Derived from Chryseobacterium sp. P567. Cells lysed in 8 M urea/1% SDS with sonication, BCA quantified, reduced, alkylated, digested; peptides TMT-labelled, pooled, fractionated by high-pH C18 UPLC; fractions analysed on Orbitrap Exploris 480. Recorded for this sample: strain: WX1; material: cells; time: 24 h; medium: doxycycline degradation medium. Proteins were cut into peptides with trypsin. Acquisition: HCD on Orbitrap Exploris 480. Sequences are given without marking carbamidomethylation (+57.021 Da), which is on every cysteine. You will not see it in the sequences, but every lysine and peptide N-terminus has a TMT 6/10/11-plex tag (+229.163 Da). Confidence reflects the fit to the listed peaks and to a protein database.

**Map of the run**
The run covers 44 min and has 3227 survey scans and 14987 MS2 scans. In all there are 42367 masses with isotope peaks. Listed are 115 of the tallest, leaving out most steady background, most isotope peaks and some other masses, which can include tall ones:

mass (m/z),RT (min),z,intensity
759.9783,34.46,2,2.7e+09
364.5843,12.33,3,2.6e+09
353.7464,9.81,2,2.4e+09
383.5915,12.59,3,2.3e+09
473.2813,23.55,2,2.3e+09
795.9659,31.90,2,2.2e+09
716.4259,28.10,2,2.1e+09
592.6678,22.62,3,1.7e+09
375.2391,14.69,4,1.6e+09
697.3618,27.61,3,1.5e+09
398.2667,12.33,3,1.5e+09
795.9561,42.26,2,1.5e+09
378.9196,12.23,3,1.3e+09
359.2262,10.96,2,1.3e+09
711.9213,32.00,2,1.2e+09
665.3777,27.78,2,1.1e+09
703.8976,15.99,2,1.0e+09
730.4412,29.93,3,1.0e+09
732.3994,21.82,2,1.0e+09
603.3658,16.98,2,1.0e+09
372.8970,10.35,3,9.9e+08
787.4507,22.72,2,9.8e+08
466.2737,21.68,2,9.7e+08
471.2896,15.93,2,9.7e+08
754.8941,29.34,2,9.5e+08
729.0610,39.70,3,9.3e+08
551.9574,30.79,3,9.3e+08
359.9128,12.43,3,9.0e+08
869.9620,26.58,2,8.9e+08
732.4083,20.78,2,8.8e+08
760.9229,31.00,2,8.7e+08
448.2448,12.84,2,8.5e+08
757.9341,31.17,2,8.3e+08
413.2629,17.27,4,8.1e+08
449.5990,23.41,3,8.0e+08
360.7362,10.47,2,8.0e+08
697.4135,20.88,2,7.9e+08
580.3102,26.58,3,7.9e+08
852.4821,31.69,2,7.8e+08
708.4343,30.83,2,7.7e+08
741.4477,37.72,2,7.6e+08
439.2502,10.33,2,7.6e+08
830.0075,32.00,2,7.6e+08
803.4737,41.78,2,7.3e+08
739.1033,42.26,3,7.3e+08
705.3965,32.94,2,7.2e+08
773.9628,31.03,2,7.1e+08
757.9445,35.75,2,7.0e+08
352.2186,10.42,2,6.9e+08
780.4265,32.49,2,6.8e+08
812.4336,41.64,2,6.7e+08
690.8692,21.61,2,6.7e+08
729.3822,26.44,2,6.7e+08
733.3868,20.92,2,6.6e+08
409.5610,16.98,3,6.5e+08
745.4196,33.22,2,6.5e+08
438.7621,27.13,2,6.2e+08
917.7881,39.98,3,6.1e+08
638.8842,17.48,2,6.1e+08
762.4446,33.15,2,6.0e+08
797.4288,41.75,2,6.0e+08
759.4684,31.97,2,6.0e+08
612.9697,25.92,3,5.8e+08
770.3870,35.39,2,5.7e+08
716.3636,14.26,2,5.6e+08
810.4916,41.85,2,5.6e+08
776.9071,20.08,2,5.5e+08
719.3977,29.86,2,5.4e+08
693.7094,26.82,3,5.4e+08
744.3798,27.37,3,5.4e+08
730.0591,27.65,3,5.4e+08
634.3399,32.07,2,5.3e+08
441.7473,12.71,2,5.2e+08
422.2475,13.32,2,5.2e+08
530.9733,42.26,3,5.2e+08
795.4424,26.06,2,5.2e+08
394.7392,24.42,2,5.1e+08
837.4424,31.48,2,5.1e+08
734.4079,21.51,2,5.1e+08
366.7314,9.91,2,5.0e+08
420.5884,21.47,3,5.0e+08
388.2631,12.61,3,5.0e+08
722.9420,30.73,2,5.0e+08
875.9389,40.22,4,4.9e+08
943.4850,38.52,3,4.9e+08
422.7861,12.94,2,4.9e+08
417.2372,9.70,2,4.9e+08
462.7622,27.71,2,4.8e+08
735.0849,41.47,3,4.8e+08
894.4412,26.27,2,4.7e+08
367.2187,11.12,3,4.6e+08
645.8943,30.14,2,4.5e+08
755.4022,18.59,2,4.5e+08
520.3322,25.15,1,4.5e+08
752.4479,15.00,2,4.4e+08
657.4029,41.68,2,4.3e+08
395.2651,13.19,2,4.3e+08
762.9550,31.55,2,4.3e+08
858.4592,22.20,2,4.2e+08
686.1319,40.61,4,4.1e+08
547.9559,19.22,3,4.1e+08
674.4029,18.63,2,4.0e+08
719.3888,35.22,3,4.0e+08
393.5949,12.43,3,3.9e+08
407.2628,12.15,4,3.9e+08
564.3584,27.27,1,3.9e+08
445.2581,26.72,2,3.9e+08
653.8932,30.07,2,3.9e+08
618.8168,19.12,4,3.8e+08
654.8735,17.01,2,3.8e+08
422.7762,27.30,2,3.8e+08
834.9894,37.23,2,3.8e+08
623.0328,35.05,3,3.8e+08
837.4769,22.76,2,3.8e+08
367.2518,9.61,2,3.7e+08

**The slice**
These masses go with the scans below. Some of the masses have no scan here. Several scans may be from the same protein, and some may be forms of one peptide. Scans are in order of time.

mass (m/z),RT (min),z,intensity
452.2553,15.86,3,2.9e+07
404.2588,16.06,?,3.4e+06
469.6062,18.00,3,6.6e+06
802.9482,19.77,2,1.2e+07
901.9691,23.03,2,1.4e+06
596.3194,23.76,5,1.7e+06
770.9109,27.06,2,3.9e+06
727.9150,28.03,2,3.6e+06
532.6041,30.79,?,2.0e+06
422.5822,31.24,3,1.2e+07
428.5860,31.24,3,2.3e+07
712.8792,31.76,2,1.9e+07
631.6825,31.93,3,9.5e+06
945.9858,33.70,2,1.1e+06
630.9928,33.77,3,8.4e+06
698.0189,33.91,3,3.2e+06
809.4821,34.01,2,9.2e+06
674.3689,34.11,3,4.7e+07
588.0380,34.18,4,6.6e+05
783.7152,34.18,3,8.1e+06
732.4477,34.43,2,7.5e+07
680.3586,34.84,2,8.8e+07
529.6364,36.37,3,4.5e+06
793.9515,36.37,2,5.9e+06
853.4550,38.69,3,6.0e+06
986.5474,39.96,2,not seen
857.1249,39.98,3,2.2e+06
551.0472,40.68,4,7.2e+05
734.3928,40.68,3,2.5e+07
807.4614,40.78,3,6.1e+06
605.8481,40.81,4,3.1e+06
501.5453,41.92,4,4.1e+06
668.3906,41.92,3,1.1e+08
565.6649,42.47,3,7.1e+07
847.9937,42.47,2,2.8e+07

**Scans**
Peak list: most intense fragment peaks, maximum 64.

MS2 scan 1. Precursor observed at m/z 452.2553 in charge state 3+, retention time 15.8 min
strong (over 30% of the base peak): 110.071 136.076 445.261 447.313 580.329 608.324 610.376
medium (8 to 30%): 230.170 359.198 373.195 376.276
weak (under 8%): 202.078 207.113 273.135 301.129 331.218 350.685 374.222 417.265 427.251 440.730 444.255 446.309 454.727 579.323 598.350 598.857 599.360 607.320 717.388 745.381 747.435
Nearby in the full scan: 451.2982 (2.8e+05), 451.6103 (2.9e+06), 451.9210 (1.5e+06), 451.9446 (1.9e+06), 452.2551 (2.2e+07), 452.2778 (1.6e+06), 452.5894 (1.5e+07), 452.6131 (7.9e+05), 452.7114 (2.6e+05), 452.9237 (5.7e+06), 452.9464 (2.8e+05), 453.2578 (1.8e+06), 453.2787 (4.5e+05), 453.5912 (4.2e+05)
Fragment assignments: y1 +K (376.28), y2 +A (447.31), y3 +Y (610.38), y4 +H (747.44), y4^2 (374.22), b1 +T (331.22), b2 +N (445.26), b3 +Y (608.32), b4 +H (745.38), b4^2 (373.20), b5^2 +Y (454.73), b2-18 (427.25), a2 (417.27), a3 (580.33), a4 (717.39), YH-28 internal (273.14), YH internal (301.13), imm H (110.07), imm Y (136.08), whole tag (230.17)
Assignment: TNYHYAK [99%]
Source protein: Sigma-70 family RNA polymerase sigma factor (EG352_14865, A0AAD0Z1C3, Chryseobacterium indologenes)

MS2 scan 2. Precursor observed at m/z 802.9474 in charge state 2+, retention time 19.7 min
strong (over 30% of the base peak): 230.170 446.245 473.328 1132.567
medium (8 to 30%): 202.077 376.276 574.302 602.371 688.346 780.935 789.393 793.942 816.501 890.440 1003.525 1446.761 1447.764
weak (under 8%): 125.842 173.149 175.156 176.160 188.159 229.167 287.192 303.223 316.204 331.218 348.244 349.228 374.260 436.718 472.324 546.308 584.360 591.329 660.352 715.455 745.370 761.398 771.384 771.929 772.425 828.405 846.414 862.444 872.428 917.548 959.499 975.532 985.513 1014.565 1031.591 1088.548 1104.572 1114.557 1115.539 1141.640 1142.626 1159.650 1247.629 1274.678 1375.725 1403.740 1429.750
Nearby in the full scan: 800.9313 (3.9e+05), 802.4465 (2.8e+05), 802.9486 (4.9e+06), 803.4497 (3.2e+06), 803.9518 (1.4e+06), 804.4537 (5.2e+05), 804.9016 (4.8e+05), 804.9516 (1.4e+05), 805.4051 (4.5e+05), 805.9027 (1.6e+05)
Fragment assignments: y1 +K (376.28), y2 +P (473.33), y3 +E (602.37), y4 +L (715.46), y5 +T (816.50), y6 +T (917.55), y7 +N (1031.59), y8 +Q (1159.65), y9 +D (1274.68), b1 +T (331.22), b2 +D (446.25), b3 +Q (574.30), b4 +N (688.35), b5 +T (789.39), b6 +T (890.44), b7 +L (1003.53), b8 +E (1132.57), y3-18 (584.36), y7-17 (1014.57), y8-18 (1141.64), y8-17 (1142.63), b5-18 (771.38), b6-18 (872.43), b7-18 (985.51), b8-18 (1114.56), b8-17 (1115.54), a1 (303.22), a3 (546.31), a4 (660.35), a5 (761.40), a6 (862.44), a7 (975.53), a8 (1104.57), precursor-18^2 (793.94), whole tag (230.17)
Assignment: TDQNTTLEPK [99%]
Source protein: Uncharacterized protein (EU348_05190, A0A411DJR9, Chryseobacterium indologenes)

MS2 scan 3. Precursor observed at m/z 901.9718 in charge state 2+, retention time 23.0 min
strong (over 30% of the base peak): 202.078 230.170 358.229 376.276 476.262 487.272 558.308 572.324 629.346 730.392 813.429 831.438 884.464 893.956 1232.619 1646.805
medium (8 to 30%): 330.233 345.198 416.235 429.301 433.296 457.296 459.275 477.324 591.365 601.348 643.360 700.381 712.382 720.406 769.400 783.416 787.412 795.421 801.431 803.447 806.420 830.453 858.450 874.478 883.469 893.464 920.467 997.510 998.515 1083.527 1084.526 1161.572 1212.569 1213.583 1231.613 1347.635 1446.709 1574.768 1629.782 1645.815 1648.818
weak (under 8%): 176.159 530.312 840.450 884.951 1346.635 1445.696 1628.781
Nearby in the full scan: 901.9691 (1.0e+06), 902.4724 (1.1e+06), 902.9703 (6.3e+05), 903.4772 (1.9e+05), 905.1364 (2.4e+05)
Fragment assignments: y1 +K (376.28), y2 +T (477.32), y3 +N (591.37), y4 +E (720.41), y5 +Y (883.47), y6 +N (997.51), y8 +AY (1231.61), y9 +D (1346.64), y10 +V (1445.70), b1 +Q (358.23), b2 +V (457.30), b3 +D (572.32), b4 +A (643.36), b5 +Y (806.42), b6 +N (920.47), b7 +Y (1083.53), b8 +E (1212.57), a1 (330.23), a2 (429.30), precursor-17^2 (893.46), whole tag (230.17), y6 isotope (998.52), b7 isotope (1084.53), b8 isotope (1213.58)
Assignment: QVDAYNYENTK [99%]
Source protein: Uncharacterized protein (EU348_05190, A0A411DJR9, Chryseobacterium indologenes)

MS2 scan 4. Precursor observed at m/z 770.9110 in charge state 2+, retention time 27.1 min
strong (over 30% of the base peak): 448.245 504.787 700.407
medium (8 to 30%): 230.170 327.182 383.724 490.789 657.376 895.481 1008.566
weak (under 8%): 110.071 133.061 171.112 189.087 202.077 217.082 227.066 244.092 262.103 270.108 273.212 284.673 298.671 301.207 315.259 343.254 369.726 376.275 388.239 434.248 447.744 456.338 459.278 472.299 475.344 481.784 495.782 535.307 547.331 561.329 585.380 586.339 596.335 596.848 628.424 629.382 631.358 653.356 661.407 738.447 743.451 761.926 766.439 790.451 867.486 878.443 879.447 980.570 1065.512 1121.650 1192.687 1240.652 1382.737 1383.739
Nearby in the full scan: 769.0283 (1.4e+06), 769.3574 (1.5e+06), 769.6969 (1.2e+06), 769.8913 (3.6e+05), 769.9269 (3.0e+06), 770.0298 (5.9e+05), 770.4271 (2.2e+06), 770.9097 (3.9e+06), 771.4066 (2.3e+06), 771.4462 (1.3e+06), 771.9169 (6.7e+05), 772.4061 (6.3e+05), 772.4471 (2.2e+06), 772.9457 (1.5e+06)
Fragment assignments: y1 +N (133.06), y2 +E (262.10), b2 +QT (459.28), b3 +H (596.34), b4 +G (653.36), b5 +L (766.44), b6 +E (895.48), b6^2 (448.25), b7 +L (1008.57), b7^2 (504.79), b8 +I (1121.65), b8^2 (561.33), b9 +A (1192.69), b9^2 (596.85), y2-18 (244.09), y10-17 (1065.51), b7-18^2 (495.78), b10-18^2 (631.36), a5 (738.45), a6 (867.49), a7 (980.57), GL internal (171.11), SE-28 internal (189.09), SE internal (217.08), imm H (110.07), whole tag (230.17)
Assignment: QTHGLELIASEN [99%]
Source protein: Serine hydroxymethyltransferase (glyA, A0A411DJR3, Chryseobacterium indologenes)

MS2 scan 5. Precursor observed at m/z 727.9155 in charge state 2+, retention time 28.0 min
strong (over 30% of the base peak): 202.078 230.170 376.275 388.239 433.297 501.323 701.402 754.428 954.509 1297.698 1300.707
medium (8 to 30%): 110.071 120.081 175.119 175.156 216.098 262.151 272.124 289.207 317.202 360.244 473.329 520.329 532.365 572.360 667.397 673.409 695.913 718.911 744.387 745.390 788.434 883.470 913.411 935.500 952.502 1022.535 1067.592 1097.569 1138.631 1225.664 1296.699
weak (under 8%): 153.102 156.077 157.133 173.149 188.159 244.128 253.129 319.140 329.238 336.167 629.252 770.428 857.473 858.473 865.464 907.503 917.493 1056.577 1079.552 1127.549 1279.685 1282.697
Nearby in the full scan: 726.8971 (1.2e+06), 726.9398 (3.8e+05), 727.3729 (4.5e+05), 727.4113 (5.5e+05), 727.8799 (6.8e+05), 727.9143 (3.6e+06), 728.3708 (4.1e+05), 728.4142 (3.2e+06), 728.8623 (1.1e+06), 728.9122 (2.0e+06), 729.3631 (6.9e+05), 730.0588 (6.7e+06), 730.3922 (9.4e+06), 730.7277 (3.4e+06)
Fragment assignments: y1 +K (376.28), y2 +G (433.30), y3 +S (520.33), y4 +F (667.40), y5 +S (754.43), y6 +E (883.47), y7 +A (954.51), y8 +I (1067.59), y9 +A (1138.63), b1 +S (317.20), b2 +A (388.24), b3 +I (501.32), b4 +A (572.36), b5 +E (701.40), b6 +S (788.43), b7 +F (935.50), b8 +S (1022.54), b9 +G (1079.55), y6-18 (865.46), b6-18 (770.43), b7-18 (917.49), a1 (289.21), a2 (360.24), a3 (473.33), a5 (673.41), a7 (907.50), precursor-18^2 (718.91), imm F (120.08), whole tag (230.17)
Assignment: SAIAESFSGK [99%]
Source protein: Prephenate dehydrogenase (EG352_21595, A0A5R9PNW0, Chryseobacterium indologenes)

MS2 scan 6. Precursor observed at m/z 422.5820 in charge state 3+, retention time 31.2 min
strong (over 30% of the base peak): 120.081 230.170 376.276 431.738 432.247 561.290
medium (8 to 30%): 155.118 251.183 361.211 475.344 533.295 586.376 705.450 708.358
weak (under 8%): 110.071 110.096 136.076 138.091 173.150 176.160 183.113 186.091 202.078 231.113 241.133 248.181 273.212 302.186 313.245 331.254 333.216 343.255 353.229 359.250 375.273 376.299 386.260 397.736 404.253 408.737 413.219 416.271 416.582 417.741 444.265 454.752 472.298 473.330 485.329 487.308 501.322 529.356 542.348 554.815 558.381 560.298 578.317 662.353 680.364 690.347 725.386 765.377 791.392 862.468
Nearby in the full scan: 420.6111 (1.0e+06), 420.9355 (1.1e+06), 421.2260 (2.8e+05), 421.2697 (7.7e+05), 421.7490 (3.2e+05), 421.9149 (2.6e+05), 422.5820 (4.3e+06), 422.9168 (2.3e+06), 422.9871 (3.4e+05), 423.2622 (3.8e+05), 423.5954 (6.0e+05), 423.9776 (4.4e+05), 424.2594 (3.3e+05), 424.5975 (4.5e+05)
Fragment assignments: y1 +K (376.28), y2 +V (475.34), y3 +T(-h2o) (558.38), y4 +F (705.45), y4^2 (353.23), b1 +M (361.21), b2 +A (432.25), b3 +E (561.29), b4 +F (708.36), b5 +T(-h2o) (791.39), y1-17 (359.25), y6-18^2 (444.27), b4-18 (690.35), a1 (333.22), a2 (404.25), a3 (533.30), a4 (680.36), precursor-18^3 (416.58), T(-h2o)V-28 internal (155.12), T(-h2o)V internal (183.11), FT(-h2o) internal (231.11), imm F (120.08), whole tag (230.17)
Assignment: MAEFT(-h2o)VK [90%]
Source protein: NADP-dependent malic enzyme (EU348_20275, A0A411DSP2, Chryseobacterium indologenes)

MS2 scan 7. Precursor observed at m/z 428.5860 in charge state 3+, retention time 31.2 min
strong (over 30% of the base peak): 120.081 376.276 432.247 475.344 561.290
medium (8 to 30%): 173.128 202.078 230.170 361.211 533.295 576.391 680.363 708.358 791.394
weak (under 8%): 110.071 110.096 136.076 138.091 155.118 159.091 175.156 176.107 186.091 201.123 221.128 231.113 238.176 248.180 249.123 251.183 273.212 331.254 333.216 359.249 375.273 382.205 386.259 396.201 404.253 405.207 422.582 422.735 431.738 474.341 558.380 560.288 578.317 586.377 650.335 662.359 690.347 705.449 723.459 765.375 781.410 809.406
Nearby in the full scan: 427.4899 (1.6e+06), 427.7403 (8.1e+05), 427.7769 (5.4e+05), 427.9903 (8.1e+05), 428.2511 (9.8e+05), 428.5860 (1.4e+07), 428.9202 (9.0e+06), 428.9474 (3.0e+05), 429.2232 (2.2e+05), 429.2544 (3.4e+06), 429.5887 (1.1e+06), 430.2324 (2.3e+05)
Relative to scan 6, the neutral mass is about 18.01 Da heavier. Shared peaks include scan 6's b1, b2, b3, b4, y1 and y2. Shifted by that mass: that scan's b5 to 809.41, y3 to 576.39, y4 to 723.46.
Fragment assignments: y1 +K (376.28), y2 +V (475.34), y2^2 (238.18), y3 +T (576.39), y4 +F (723.46), b1 +M (361.21), b2 +A (432.25), b3 +E (561.29), b4 +F (708.36), b5 +T (809.41), y1-17 (359.25), y3-18 (558.38), y4-18 (705.45), b4-18 (690.35), b5-18 (791.39), a1 (333.22), a2 (404.25), a3 (533.30), a4 (680.36), a5 (781.41), precursor-18^3 (422.58), TV-28 internal (173.13), TV internal (201.12), FT-28 internal (221.13), FT-18 internal (231.11), FT internal (249.12), imm F (120.08), whole tag (230.17)
Assignment: MAEFTVK [99%]
Source protein: NADP-dependent malic enzyme (EU348_20275, A0A411DSP2, Chryseobacterium indologenes)

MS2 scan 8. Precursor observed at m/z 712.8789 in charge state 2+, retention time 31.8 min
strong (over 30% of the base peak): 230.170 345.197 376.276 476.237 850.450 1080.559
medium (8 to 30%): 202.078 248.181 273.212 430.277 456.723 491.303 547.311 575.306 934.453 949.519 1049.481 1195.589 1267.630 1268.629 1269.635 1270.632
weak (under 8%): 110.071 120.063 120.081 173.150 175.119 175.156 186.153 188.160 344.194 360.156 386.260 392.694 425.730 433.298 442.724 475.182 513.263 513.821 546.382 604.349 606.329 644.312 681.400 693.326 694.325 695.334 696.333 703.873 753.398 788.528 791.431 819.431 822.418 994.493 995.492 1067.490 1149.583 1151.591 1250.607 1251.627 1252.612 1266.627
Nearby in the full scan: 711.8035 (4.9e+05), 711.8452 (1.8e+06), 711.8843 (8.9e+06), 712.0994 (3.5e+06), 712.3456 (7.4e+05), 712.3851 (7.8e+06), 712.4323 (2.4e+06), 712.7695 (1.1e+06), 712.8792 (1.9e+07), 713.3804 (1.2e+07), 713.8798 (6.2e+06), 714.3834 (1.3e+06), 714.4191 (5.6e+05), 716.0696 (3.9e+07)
Fragment assignments: y1 +K (376.28), y2 +D (491.30), y3 +D (606.33), y4 +F (753.40), y5 +P (850.45), y5^2 (425.73), y6 +V (949.52), y7 +M (1080.56), b1 +N(deam) (345.20), b2 +M (476.24), b3 +V (575.31), b5 +PF (819.43), b6 +D (934.45), b7 +D (1049.48), a3 (547.31), a5 (791.43), precursor-18^2 (703.87), VPF internal (344.19), PFD internal (360.16), PFDD internal (475.18), imm F (120.08), whole tag (230.17)
Assignment: N(deam)MVPFDDK [99%]
Source protein: Serine hydroxymethyltransferase (glyA, A0A411DJR3, Chryseobacterium indologenes)

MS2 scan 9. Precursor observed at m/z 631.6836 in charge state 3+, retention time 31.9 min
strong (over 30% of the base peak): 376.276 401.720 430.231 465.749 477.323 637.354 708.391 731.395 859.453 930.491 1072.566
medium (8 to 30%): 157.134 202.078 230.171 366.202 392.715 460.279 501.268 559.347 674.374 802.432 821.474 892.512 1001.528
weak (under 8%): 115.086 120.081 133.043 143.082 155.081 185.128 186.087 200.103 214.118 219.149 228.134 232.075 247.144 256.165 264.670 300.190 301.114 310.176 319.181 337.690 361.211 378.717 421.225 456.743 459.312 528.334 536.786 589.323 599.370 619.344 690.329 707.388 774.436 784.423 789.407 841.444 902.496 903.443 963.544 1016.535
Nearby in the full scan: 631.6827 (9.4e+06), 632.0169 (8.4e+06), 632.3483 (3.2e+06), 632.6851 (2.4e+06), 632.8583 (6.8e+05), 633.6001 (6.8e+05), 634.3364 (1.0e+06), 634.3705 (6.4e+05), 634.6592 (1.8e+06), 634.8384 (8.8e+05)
Fragment assignments: y1 +K (376.28), y2 +T (477.32), y3 +C (637.35), y3^2 (319.18), y4 +A (708.39), y5 +I (821.47), y6 +A (892.51), y7 +A (963.54), b1 +M (361.21), b2 +V (460.28), b3 +V (559.35), b4 +N(deam) (674.37), b5 +G (731.40), b6 +A (802.43), b7 +G (859.45), b8 +A (930.49), b9 +A (1001.53), b10 +A (1072.57), y2-18 (459.31), y3-18 (619.34), y3-18^2 (310.18), b6-18 (784.42), b7-18 (841.44), a6 (774.44), a8 (902.50), AA-28 internal (115.09), AA internal (143.08), AI-28 internal (157.13), AI internal (185.13), GAG internal (186.09), AGA internal (200.10), AAA internal (214.12), AC internal (232.08), AAI internal (256.17), N(deam)GAG internal (301.11), imm C(cam) (133.04), whole tag (230.17)
Assignment: MVVN(deam)GAGAAAIACTK [99%]
Source protein: NADP-dependent malic enzyme (EU348_20275, A0A411DSP2, Chryseobacterium indologenes)

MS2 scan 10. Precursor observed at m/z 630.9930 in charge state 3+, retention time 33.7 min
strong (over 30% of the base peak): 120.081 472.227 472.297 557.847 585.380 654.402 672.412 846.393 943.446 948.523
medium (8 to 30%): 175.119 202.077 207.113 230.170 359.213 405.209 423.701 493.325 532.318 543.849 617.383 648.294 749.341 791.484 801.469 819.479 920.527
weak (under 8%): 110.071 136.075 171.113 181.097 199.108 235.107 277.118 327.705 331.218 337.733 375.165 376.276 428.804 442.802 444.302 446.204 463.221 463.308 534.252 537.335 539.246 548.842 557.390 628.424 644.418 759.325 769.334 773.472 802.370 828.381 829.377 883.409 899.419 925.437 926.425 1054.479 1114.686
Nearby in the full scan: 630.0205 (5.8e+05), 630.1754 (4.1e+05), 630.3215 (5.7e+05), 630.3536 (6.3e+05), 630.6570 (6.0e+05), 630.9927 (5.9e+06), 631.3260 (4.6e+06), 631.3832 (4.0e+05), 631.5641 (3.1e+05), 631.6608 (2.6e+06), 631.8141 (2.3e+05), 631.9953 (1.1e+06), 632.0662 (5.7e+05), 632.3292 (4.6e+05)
Fragment assignments: y1 +R (175.12), y3 +TE (405.21), y4 +E (534.25), y5 +N (648.29), y6 +T (749.34), y7 +P (846.39), y7^2 (423.70), y8 +P (943.45), y8^2 (472.23), b1 +E (359.21), b2 +L (472.30), b3 +I (585.38), b4 +S (672.41), b5 +F (819.48), b6 +E (948.52), y7-18 (828.38), y8-18 (925.44), y8-17 (926.43), y8-18^2 (463.22), y9-18 (1054.48), b4-18 (654.40), b5-18 (801.47), a1 (331.22), a2 (444.30), a3 (557.39), a4 (644.42), a5 (791.48), a6 (920.53), PT-28 internal (171.11), PT-18 internal (181.10), PT internal (199.11), SF-28 internal (207.11), SF internal (235.11), FE internal (277.12), PPTNE internal (539.25), imm F (120.08), whole tag (230.17)
Assignment: ELISFEPPTNETER [99%]
Source protein: Amino acid adenylation domain-containing protein (EG352_15500, A0AAD1DWC7, Chryseobacterium indologenes)

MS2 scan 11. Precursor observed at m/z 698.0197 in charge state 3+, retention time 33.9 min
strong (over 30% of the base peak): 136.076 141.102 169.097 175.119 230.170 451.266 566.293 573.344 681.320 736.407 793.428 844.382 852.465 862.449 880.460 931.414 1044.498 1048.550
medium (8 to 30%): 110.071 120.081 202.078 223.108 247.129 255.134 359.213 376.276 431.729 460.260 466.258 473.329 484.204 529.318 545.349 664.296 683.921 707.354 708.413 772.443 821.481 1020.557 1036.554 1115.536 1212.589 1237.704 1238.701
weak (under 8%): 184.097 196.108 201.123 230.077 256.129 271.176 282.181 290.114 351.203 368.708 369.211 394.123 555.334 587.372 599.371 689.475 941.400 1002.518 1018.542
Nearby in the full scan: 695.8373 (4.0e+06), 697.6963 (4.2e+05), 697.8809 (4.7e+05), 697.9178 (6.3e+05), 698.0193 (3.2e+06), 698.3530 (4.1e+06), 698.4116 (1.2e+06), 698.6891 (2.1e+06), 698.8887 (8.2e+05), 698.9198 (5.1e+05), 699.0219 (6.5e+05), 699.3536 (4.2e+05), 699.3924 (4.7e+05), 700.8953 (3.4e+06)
Fragment assignments: y1 +R (175.12), y3 +YL (451.27), y4 +D (566.29), y5 +N(deam) (681.32), y6 +Y (844.38), y7 +S (931.41), y8 +I (1044.50), y9 +A (1115.54), y10 +P (1212.59), b1 +E (359.21), b2 +T (460.26), b3 +L (573.34), b4 +Y (736.41), b5 +G (793.43), b6 +S (880.46), b8 +PA (1048.55), y2-17 (271.18), y5-17 (664.30), b3-18 (555.33), b6-18 (862.45), a3 (545.35), a4 (708.41), a6 (852.47), a8 (1020.56), PA-28 internal (141.10), PA internal (169.10), IS internal (201.12), SPA internal (256.13), PAI internal (282.18), SPAI internal (369.21), YN(deam)D internal (394.12), imm Y (136.08), whole tag (230.17)
Assignment: ETLYGSPAISYN(deam)DYLR [70%]; else ETIYGSPAISYN(deam)DYLR [30%]
Source protein: UDP-3-O-acylglucosamine N-acyltransferase (lpxD, A0A411DJJ8, Chryseobacterium indologenes)

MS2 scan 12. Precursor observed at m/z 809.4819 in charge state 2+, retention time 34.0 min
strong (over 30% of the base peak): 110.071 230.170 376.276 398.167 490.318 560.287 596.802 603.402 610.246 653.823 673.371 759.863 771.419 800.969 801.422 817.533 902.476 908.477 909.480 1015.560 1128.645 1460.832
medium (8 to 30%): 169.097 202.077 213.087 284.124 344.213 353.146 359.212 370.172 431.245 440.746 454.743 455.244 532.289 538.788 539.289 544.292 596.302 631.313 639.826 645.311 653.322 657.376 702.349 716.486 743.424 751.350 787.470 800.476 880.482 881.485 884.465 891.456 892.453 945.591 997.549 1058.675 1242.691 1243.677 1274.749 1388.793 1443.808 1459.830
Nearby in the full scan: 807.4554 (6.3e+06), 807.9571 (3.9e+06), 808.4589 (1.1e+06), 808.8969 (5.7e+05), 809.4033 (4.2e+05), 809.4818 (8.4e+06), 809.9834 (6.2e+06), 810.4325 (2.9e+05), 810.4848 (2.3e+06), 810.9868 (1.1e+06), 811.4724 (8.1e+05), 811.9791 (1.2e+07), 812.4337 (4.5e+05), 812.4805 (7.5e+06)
Fragment assignments: y1 +K (376.28), y2 +N (490.32), y3 +I (603.40), y4 +I (716.49), y5 +T (817.53), y6 +Q (945.59), y7 +L (1058.68), y9 +SE (1274.75), b1 +N (344.21), b2 +S (431.25), b3 +E (560.29), b4 +L (673.37), b5 +Q (801.42), b6 +T (902.48), b7 +I (1015.56), b8 +I (1128.65), b9 +N (1242.69), b6-18 (884.47), b7-18 (997.55), a3 (532.29), precursor-18^2 (800.48), precursor-17^2 (800.97), whole tag (230.17)
Assignment: NSELQTIINK [50%]; else NSELQTLINK [50%]
Source protein: DUF58 domain-containing protein (EG352_17535, A0AAD0Z201, Chryseobacterium indologenes)

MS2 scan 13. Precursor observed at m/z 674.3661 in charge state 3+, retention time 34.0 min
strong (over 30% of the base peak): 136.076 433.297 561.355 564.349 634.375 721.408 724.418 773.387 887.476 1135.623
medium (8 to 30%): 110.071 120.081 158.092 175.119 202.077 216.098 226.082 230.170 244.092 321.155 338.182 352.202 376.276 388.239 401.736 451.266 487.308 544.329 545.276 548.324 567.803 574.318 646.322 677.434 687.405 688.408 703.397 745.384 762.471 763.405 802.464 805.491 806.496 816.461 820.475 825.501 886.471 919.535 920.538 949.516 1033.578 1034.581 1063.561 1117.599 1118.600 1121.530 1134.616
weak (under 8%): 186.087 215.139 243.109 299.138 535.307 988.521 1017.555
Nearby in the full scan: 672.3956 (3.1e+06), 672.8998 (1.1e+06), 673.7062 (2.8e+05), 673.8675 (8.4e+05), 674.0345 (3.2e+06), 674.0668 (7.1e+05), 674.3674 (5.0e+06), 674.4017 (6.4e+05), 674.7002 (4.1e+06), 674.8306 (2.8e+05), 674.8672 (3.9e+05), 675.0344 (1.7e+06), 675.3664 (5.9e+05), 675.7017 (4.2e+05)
Fragment assignments: y1 +R (175.12), y2 +Y (338.18), y3 +I (451.27), y4 +L (564.35), y5 +L (677.43), y6 +Q (805.49), y7 +N (919.54), y8 +N (1033.58), y9 +T (1134.62), b3 +EGE (545.28), b5 +EV (773.39), b6 +I (886.47), y1-17 (158.09), y2-17 (321.16), y9-17 (1117.60), a2 (388.24), imm Y (136.08), whole tag (230.17), y6 isotope (806.50), b6 isotope (887.48), y7 isotope (920.54), y8 isotope (1034.58), y9-17 isotope (1118.60), y9 isotope (1135.62)
Assignment: EGEEVITNNQLLIYR as its M+1 isotope [90%]
Source protein: Efflux RND transporter periplasmic adaptor subunit (EU348_02270, A0A411DI33, Chryseobacterium indologenes)

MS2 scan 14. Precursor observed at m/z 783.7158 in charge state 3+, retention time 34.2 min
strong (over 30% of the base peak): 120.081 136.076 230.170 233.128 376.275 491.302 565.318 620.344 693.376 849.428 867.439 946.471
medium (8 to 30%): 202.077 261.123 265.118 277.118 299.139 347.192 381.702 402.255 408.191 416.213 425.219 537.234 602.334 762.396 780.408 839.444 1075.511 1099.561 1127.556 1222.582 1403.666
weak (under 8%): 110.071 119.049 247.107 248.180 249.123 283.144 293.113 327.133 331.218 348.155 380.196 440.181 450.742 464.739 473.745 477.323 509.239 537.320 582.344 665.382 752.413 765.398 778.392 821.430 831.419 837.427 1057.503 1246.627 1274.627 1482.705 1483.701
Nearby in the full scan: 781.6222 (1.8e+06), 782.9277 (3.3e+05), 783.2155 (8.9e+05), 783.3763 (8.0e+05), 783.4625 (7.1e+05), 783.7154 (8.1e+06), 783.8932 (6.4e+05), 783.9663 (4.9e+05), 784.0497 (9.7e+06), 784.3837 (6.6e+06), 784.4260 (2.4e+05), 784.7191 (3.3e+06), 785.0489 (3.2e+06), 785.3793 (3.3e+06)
Fragment assignments: y1 +K (376.28), y2 +D (491.30), y3 +E (620.34), y5 +YY (946.47), y6 +E (1075.51), y7 +F (1222.58), y9 +PY (1482.71), b1 +T (331.22), b2 +A (402.26), b3 +Y (565.32), b4 +Q (693.38), b5 +S (780.41), b6 +S (867.44), b8 +PY (1127.56), b9 +F (1274.63), b10 +E (1403.67), y3-18 (602.33), y4-18 (765.40), y6-18 (1057.50), b5-18 (762.40), b6-18 (849.43), a3 (537.32), a4 (665.38), a5 (752.41), a6 (839.44), a8 (1099.56), a9 (1246.63), PY-28 internal (233.13), FE-28 internal (249.12), PY internal (261.12), EY-28 internal (265.12), FE internal (277.12), EY internal (293.11), YY-28 internal (299.14), YY internal (327.13), SPY internal (348.16), PYF internal (408.19), YFE internal (440.18), PYFE internal (537.23), imm F (120.08), imm Y (136.08), whole tag (230.17), y9 isotope (1483.70)
Assignment: TAYQSSPYFEYYEDK [99%]
Source protein: WbqC family protein (EU348_16835, A0A411DR00, Chryseobacterium indologenes)

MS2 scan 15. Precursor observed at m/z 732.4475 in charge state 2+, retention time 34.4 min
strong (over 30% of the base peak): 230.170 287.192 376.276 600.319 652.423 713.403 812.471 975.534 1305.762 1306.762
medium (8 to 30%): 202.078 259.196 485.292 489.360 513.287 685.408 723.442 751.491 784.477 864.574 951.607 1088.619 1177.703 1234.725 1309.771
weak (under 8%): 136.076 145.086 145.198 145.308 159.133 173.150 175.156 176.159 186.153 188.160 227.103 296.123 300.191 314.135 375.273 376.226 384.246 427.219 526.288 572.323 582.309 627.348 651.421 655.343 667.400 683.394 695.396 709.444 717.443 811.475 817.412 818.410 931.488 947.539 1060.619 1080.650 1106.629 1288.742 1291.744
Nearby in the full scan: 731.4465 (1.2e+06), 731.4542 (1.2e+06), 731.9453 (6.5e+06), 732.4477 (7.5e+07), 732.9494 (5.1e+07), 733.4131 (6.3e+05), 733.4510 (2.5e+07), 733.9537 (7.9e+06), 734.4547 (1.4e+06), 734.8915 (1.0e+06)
Fragment assignments: y1 +K (376.28), y2 +I (489.36), y3 +Y (652.42), y4 +V (751.49), y5 +L (864.57), y6 +S (951.61), y7 +E (1080.65), y8 +P (1177.70), b1 +G (287.19), b2 +P (384.25), b3 +E (513.29), b4 +S (600.32), b5 +L (713.40), b6 +V (812.47), b7 +Y (975.53), b8 +I (1088.62), b4-18 (582.31), b5-18 (695.40), a1 (259.20), a3 (485.29), a4 (572.32), a5 (685.41), a6 (784.48), a7 (947.54), a8 (1060.62), precursor-18^2 (723.44), PE internal (227.10), PES-18 internal (296.12), SLV internal (300.19), PES internal (314.14), LVY internal (376.23), PESL internal (427.22), PESLV internal (526.29), imm Y (136.08), whole tag (230.17)
Assignment: GPESLVYIK [99%]
Source protein: WbqC family protein (EU348_16835, A0A411DR00, Chryseobacterium indologenes)

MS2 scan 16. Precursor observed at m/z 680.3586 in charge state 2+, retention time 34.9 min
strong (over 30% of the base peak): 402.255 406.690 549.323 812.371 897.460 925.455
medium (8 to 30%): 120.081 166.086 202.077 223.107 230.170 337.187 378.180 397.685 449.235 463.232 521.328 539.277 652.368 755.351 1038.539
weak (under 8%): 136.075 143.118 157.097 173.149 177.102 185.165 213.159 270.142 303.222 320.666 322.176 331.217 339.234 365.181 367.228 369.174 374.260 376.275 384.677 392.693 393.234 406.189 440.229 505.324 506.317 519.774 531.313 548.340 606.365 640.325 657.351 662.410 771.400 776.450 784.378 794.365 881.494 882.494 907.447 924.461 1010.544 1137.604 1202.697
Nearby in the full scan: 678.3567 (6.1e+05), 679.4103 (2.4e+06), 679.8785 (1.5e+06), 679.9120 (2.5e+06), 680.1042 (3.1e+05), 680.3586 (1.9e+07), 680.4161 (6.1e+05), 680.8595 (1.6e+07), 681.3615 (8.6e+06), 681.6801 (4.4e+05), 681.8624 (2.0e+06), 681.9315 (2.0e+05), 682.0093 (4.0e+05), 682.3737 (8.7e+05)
Fragment assignments: y1 +F (166.09), y2 +G (223.11), y3 +V (322.18), y5 +LI (548.34), b1 +H (367.23), b3 +GD (539.28), b4 +T (640.33), b5 +D (755.35), b5^2 (378.18), b6 +G (812.37), b6^2 (406.69), b7 +L (925.46), b7^2 (463.23), b8 +I (1038.54), b8^2 (519.77), b9 +V (1137.60), b5-18^2 (369.17), b6-18 (794.37), b6-18^2 (397.69), b7-18 (907.45), a1 (339.23), a6 (784.38), a7 (897.46), a8 (1010.54), VG internal (157.10), IV-28 internal (185.17), IV internal (213.16), imm F (120.08), whole tag (230.17)
Assignment: HGDTDGLIVGF [99%]
Source protein: NADP-dependent malic enzyme (EU348_20275, A0A411DSP2, Chryseobacterium indologenes)

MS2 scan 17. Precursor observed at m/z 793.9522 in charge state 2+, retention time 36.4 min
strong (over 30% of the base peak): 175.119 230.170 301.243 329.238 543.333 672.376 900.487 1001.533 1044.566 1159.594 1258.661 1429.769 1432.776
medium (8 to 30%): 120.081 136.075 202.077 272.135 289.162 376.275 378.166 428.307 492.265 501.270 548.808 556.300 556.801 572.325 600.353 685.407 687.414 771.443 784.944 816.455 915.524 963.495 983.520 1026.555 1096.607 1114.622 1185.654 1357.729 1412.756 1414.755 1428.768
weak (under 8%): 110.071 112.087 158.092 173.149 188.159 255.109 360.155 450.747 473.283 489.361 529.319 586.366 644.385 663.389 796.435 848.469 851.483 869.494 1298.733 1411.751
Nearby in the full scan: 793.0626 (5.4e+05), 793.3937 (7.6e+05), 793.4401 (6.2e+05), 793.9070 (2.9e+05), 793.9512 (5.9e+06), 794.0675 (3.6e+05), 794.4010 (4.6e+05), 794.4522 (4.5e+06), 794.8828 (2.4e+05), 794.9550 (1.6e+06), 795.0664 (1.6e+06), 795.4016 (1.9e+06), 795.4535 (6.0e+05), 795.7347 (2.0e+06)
Fragment assignments: y1 +R (175.12), y2 +N (289.16), y4 +AI (473.28), y5 +L (586.37), y6 +T (687.41), y7 +E (816.46), y8 +V (915.52), y9 +E (1044.57), y10 +D (1159.59), y11 +V (1258.66), b1 +V (329.24), b2 +V (428.31), b3 +D (543.33), b4 +E (672.38), b5 +V (771.44), b6 +E (900.49), b7 +T (1001.53), b8 +L (1114.62), b9 +A (1185.65), b10 +I (1298.73), y1-17 (158.09), y2-17 (272.14), y9-18 (1026.56), b7-18 (983.52), b8-18 (1096.61), a1 (301.24), a4 (644.39), precursor-18^2 (784.94), imm R-17 (112.09), whole tag (230.17)
Assignment: VVDEVETLAINR [99%]
Source protein: Serine hydroxymethyltransferase (glyA, A0A411DJR3, Chryseobacterium indologenes)

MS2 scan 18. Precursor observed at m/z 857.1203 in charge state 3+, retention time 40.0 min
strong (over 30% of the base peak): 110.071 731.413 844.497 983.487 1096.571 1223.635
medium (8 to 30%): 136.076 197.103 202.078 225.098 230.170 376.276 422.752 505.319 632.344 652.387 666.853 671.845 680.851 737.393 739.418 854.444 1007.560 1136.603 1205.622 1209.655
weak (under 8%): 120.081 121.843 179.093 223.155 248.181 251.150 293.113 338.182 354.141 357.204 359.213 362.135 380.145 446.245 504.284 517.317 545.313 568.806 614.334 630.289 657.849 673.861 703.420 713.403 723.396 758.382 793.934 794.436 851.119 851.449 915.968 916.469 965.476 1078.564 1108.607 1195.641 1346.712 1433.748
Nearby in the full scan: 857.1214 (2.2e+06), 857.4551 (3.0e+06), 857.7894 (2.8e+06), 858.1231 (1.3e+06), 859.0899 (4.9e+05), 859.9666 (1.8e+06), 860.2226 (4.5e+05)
Fragment assignments: nothing assigned
Assignment: unidentified

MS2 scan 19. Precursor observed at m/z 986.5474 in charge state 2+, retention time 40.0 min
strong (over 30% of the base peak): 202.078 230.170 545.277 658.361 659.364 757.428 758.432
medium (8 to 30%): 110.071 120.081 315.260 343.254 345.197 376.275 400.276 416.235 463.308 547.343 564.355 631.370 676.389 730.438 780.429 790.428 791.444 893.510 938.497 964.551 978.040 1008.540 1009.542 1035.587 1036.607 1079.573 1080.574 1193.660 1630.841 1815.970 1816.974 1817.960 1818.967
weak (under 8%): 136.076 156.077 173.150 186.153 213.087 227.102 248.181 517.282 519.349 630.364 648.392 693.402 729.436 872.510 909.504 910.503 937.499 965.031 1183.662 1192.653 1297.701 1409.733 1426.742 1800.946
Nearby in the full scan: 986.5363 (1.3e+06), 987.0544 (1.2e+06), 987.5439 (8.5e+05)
Fragment assignments: y1 +K (376.28), y2 +S (463.31), y3 +T (564.36), y4 +E (693.40), y5 +S (780.43), y6 +I (893.51), y7 +A (964.55), y8 +A (1035.59), b1 +L (343.25), b2 +G (400.28), b3 +F (547.34), b4 +E (676.39), b5 +N (790.43), b6 +F (937.50), b7 +A (1008.54), b8 +A (1079.57), b9 +I (1192.65), a1 (315.26), a3 (519.35), a4 (648.39), a6 (909.50), imm F (120.08), whole tag (230.17), b7 isotope (1009.54), b8 isotope (1080.57)
Assignment: LGFENFAAISETSK [99%]
Source protein: NADP-dependent malic enzyme (EU348_20275, A0A411DSP2, Chryseobacterium indologenes)

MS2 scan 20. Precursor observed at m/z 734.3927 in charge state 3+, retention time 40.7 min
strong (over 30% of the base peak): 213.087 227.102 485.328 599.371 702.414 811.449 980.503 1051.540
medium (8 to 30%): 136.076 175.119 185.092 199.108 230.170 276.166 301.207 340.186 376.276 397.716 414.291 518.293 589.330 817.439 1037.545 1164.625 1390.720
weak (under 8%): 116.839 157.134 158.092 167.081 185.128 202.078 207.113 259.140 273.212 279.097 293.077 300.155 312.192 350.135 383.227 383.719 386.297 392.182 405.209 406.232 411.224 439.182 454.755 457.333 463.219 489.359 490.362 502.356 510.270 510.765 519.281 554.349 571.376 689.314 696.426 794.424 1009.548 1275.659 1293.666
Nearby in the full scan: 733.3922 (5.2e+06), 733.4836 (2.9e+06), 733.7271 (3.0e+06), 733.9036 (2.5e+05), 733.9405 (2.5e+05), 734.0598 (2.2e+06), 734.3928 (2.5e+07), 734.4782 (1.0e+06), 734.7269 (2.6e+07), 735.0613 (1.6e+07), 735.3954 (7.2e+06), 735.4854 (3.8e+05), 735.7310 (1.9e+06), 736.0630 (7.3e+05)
Fragment assignments: y1 +R (175.12), y2 +T (276.17), y3 +E (405.21), y4 +L (518.29), y5 +A (589.33), y6 +L (702.41), y7 +D (817.44), y8 +Y (980.50), y9 +A (1051.54), y10 +I (1164.63), y11 +E (1293.67), y12 +P (1390.72), b1 +A (301.21), b2 +L (414.29), b3 +A (485.33), b4 +N (599.37), b5 +P (696.43), b6 +D (811.45), b8 +PE (1037.55), y1-17 (158.09), y2-17 (259.14), y11-18 (1275.66), b6-17 (794.42), a1 (273.21), a2 (386.30), a3 (457.33), a4 (571.38), a8 (1009.55), LA-28 internal (157.13), PD-28 internal (185.09), LA internal (185.13), PE-28 internal (199.11), PD internal (213.09), PE internal (227.10), YD internal (279.10), DLA internal (300.16), PEI internal (340.19), AYD internal (350.14), YDL internal (392.18), PEIA internal (411.22), PDPE internal (439.18), IAYD internal (463.22), PEIAYD internal (689.31), imm Y (136.08), whole tag (230.17)
Assignment: ALANPDPEIAYDLALETR [99%]
Source protein: NADP-dependent malic enzyme (EU348_20275, A0A411DSP2, Chryseobacterium indologenes)

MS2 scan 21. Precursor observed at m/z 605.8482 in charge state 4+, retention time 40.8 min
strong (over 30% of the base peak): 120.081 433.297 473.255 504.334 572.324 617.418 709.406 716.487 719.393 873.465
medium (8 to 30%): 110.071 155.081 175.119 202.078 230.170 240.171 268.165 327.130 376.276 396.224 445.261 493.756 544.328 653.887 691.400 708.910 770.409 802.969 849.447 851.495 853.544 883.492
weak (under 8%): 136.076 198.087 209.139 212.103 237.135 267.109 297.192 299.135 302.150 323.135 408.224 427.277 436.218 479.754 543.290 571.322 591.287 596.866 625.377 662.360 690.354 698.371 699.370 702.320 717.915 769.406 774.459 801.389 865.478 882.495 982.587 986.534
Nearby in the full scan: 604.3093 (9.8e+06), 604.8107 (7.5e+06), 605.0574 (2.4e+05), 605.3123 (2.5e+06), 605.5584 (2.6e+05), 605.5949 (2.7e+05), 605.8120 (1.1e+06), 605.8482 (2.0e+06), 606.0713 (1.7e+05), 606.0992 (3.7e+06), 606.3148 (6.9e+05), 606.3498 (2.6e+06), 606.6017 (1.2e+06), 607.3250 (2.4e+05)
Fragment assignments: y1 +K (376.28), y2 +G (433.30), y3 +A (504.33), y4 +I (617.42), y5 +V (716.49), y6 +H (853.54), y6^2 (427.28), y7 +E (982.59), y9^2 +PL (596.87), y10^2 +G (625.38), y11^2 +G (653.89), y12^2 +Q (717.92), y13^2 +I (774.46), y14^2 +G (802.97), y15^2 +P (851.50), b3 +DGA (473.26), b4 +V (572.32), b5 +F (719.39), b7 +PG (873.47), y12-18^2 (708.91), y12-17^2 (709.41), a3 (445.26), a4 (544.33), a5 (691.40), PG internal (155.08), HV-28 internal (209.14), GGP internal (212.10), HV internal (237.14), EH internal (267.11), PGI internal (268.17), FPG internal (302.15), PGIQ internal (396.22), imm H (110.07), imm F (120.08), whole tag (230.17)
Assignment: DGAVFPGIQGGPLEHVIAGK [99%]
Source protein: Serine hydroxymethyltransferase (glyA, A0A411DJR3, Chryseobacterium indologenes)

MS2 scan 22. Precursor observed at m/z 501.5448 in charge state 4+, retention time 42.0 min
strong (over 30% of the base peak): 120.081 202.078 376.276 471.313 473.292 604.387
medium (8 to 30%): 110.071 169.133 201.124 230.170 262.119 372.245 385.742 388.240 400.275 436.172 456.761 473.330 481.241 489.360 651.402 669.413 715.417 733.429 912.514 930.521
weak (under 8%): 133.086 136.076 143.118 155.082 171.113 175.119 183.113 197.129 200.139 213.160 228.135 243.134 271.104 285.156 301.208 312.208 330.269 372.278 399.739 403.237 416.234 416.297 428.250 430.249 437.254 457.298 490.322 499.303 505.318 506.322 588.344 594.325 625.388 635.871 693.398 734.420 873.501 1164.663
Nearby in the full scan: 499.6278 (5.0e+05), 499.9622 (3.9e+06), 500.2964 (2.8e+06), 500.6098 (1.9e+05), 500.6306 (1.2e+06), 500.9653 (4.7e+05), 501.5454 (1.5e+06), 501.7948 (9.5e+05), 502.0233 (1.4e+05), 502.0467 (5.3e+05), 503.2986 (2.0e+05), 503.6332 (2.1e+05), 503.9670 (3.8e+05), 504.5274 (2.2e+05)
Fragment assignments: y1 +K (376.28), y2 +I (489.36), y3 +D (604.39), y4 +E (733.43), b2 +GI (400.28), b3 +A (471.31), b5 +PT (669.41), b7 +FG (873.50), b8 +G (930.52), y4-18 (715.42), b5-18 (651.40), b8-18 (912.51), a2 (372.28), GI-28 internal (143.12), GI internal (171.11), IN-28 internal (200.14), IN internal (228.14), LE internal (243.13), FGG internal (262.12), GIN internal (285.16), imm F (120.08), whole tag (230.17)
Assignment: GIAPTFGGINLEDIK [99%]
Source protein: NADP-dependent malic enzyme (EU348_20275, A0A411DSP2, Chryseobacterium indologenes)

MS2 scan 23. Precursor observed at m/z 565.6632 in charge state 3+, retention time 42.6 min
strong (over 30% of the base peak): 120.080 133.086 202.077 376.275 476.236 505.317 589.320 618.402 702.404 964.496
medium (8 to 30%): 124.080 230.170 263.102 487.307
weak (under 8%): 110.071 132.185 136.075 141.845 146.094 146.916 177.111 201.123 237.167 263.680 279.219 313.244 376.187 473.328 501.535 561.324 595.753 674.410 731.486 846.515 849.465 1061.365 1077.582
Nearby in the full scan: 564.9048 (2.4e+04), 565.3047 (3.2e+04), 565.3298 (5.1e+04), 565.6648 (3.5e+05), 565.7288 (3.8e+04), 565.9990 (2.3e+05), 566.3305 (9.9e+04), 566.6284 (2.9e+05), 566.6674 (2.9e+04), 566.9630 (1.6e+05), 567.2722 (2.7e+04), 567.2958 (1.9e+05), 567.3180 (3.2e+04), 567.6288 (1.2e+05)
Fragment assignments: y1 +K (376.28), y2 +E (505.32), y3 +I (618.40), y4 +L (731.49), y5 +D (846.52), b2 +MD (476.24), b3 +I (589.32), b4 +I (702.40), b5 +F (849.47), b6 +D (964.50), b7 +L (1077.58), y2-18 (487.31), a3 (561.32), a4 (674.41), FD internal (263.10), IFD internal (376.19), imm F (120.08), whole tag (230.17)
Assignment: MDIIFDLIEK [99%]
Source protein: Serine hydroxymethyltransferase (glyA, A0A411DJR3, Chryseobacterium indologenes)

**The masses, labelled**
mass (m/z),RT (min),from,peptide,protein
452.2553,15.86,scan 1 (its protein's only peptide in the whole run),TNYHYAK,Sigma-70 family RNA polymerase sigma factor (A0AAD0Z1C3) (rests on one peptide)
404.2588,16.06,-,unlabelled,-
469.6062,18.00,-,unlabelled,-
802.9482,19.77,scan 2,TDQNTTLEPK,Uncharacterized protein (A0A411DJR9)
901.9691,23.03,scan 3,QVDAYNYENTK,Uncharacterized protein (A0A411DJR9)
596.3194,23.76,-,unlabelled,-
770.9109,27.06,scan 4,QTHGLELIASEN,glyA
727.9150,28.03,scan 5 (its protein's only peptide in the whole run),SAIAESFSGK,Prephenate dehydrogenase (A0A5R9PNW0) (rests on one peptide)
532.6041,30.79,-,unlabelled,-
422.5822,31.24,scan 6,MAEFT(-h2o)VK,NADP-dependent malic enzyme (A0A411DSP2)
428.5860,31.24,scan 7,MAEFTVK,NADP-dependent malic enzyme (A0A411DSP2)
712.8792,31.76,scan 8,N(deam)MVPFDDK,glyA
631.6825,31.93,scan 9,MVVN(deam)GAGAAAIACTK,NADP-dependent malic enzyme (A0A411DSP2)
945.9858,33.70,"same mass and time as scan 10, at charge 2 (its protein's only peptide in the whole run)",ELISFEPPTNETER,Amino acid adenylation domain-containing protein (A0AAD1DWC7) (rests on one peptide)
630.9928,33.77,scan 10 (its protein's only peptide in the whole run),ELISFEPPTNETER,Amino acid adenylation domain-containing protein (A0AAD1DWC7) (rests on one peptide)
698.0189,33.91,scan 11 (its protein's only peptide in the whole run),ETLYGSPAISYN(deam)DYLR (I or L uncertain),lpxD (rests on one peptide)
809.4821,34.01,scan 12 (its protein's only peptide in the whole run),NSELQTIINK (I or L uncertain),DUF58 domain-containing protein (A0AAD0Z201) (rests on one peptide)
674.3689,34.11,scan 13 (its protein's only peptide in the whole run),EGEEVITNNQLLIYR as its M+1 isotope,Efflux RND transporter periplasmic adaptor subunit (A0A411DI33) (rests on one peptide)
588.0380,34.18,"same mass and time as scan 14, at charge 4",TAYQSSPYFEYYEDK,WbqC family protein (A0A411DR00)
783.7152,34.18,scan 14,TAYQSSPYFEYYEDK,WbqC family protein (A0A411DR00)
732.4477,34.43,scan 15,GPESLVYIK,WbqC family protein (A0A411DR00)
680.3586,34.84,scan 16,HGDTDGLIVGF,NADP-dependent malic enzyme (A0A411DSP2)
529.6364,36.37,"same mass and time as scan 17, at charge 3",VVDEVETLAINR,glyA
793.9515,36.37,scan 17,VVDEVETLAINR,glyA
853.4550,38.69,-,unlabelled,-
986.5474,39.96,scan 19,LGFENFAAISETSK,NADP-dependent malic enzyme (A0A411DSP2)
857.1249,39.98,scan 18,unlabelled,-
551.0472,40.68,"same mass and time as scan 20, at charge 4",ALANPDPEIAYDLALETR,NADP-dependent malic enzyme (A0A411DSP2)
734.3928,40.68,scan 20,ALANPDPEIAYDLALETR,NADP-dependent malic enzyme (A0A411DSP2)
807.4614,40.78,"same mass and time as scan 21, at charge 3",DGAVFPGIQGGPLEHVIAGK,glyA
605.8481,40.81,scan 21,DGAVFPGIQGGPLEHVIAGK,glyA
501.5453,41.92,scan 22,GIAPTFGGINLEDIK,NADP-dependent malic enzyme (A0A411DSP2)
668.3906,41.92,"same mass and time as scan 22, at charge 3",GIAPTFGGINLEDIK,NADP-dependent malic enzyme (A0A411DSP2)
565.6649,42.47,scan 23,MDIIFDLIEK,glyA
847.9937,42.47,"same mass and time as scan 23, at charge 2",MDIIFDLIEK,glyA

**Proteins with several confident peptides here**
- Scans 2 and 3: 2 peptides of Uncharacterized protein (EU348_05190, A0A411DJR9, Chryseobacterium indologenes). These scans cover residues 84-93 and 163-173 of its 197 residues.
- Scans 4, 8, 17, 21 and 23: 5 peptides of Serine hydroxymethyltransferase (glyA, A0A411DJR3, Chryseobacterium indologenes). These scans cover residues 1-10, 15-26, 59-70, 256-275 and 350-357 of its 421 residues.
- Scans 6, 7, 9, 16, 19, 20 and 22: 6 peptides of NADP-dependent malic enzyme (EU348_20275, A0A411DSP2, Chryseobacterium indologenes). These scans cover residues 132-146, 197-211, 290-307, 549-559, 618-624 and 635-648 of its 761 residues.
- Scans 14 and 15: 2 peptides of WbqC family protein (EU348_16835, A0A411DR00, Chryseobacterium indologenes). These scans cover residues 88-102 and 191-199 of its 205 residues.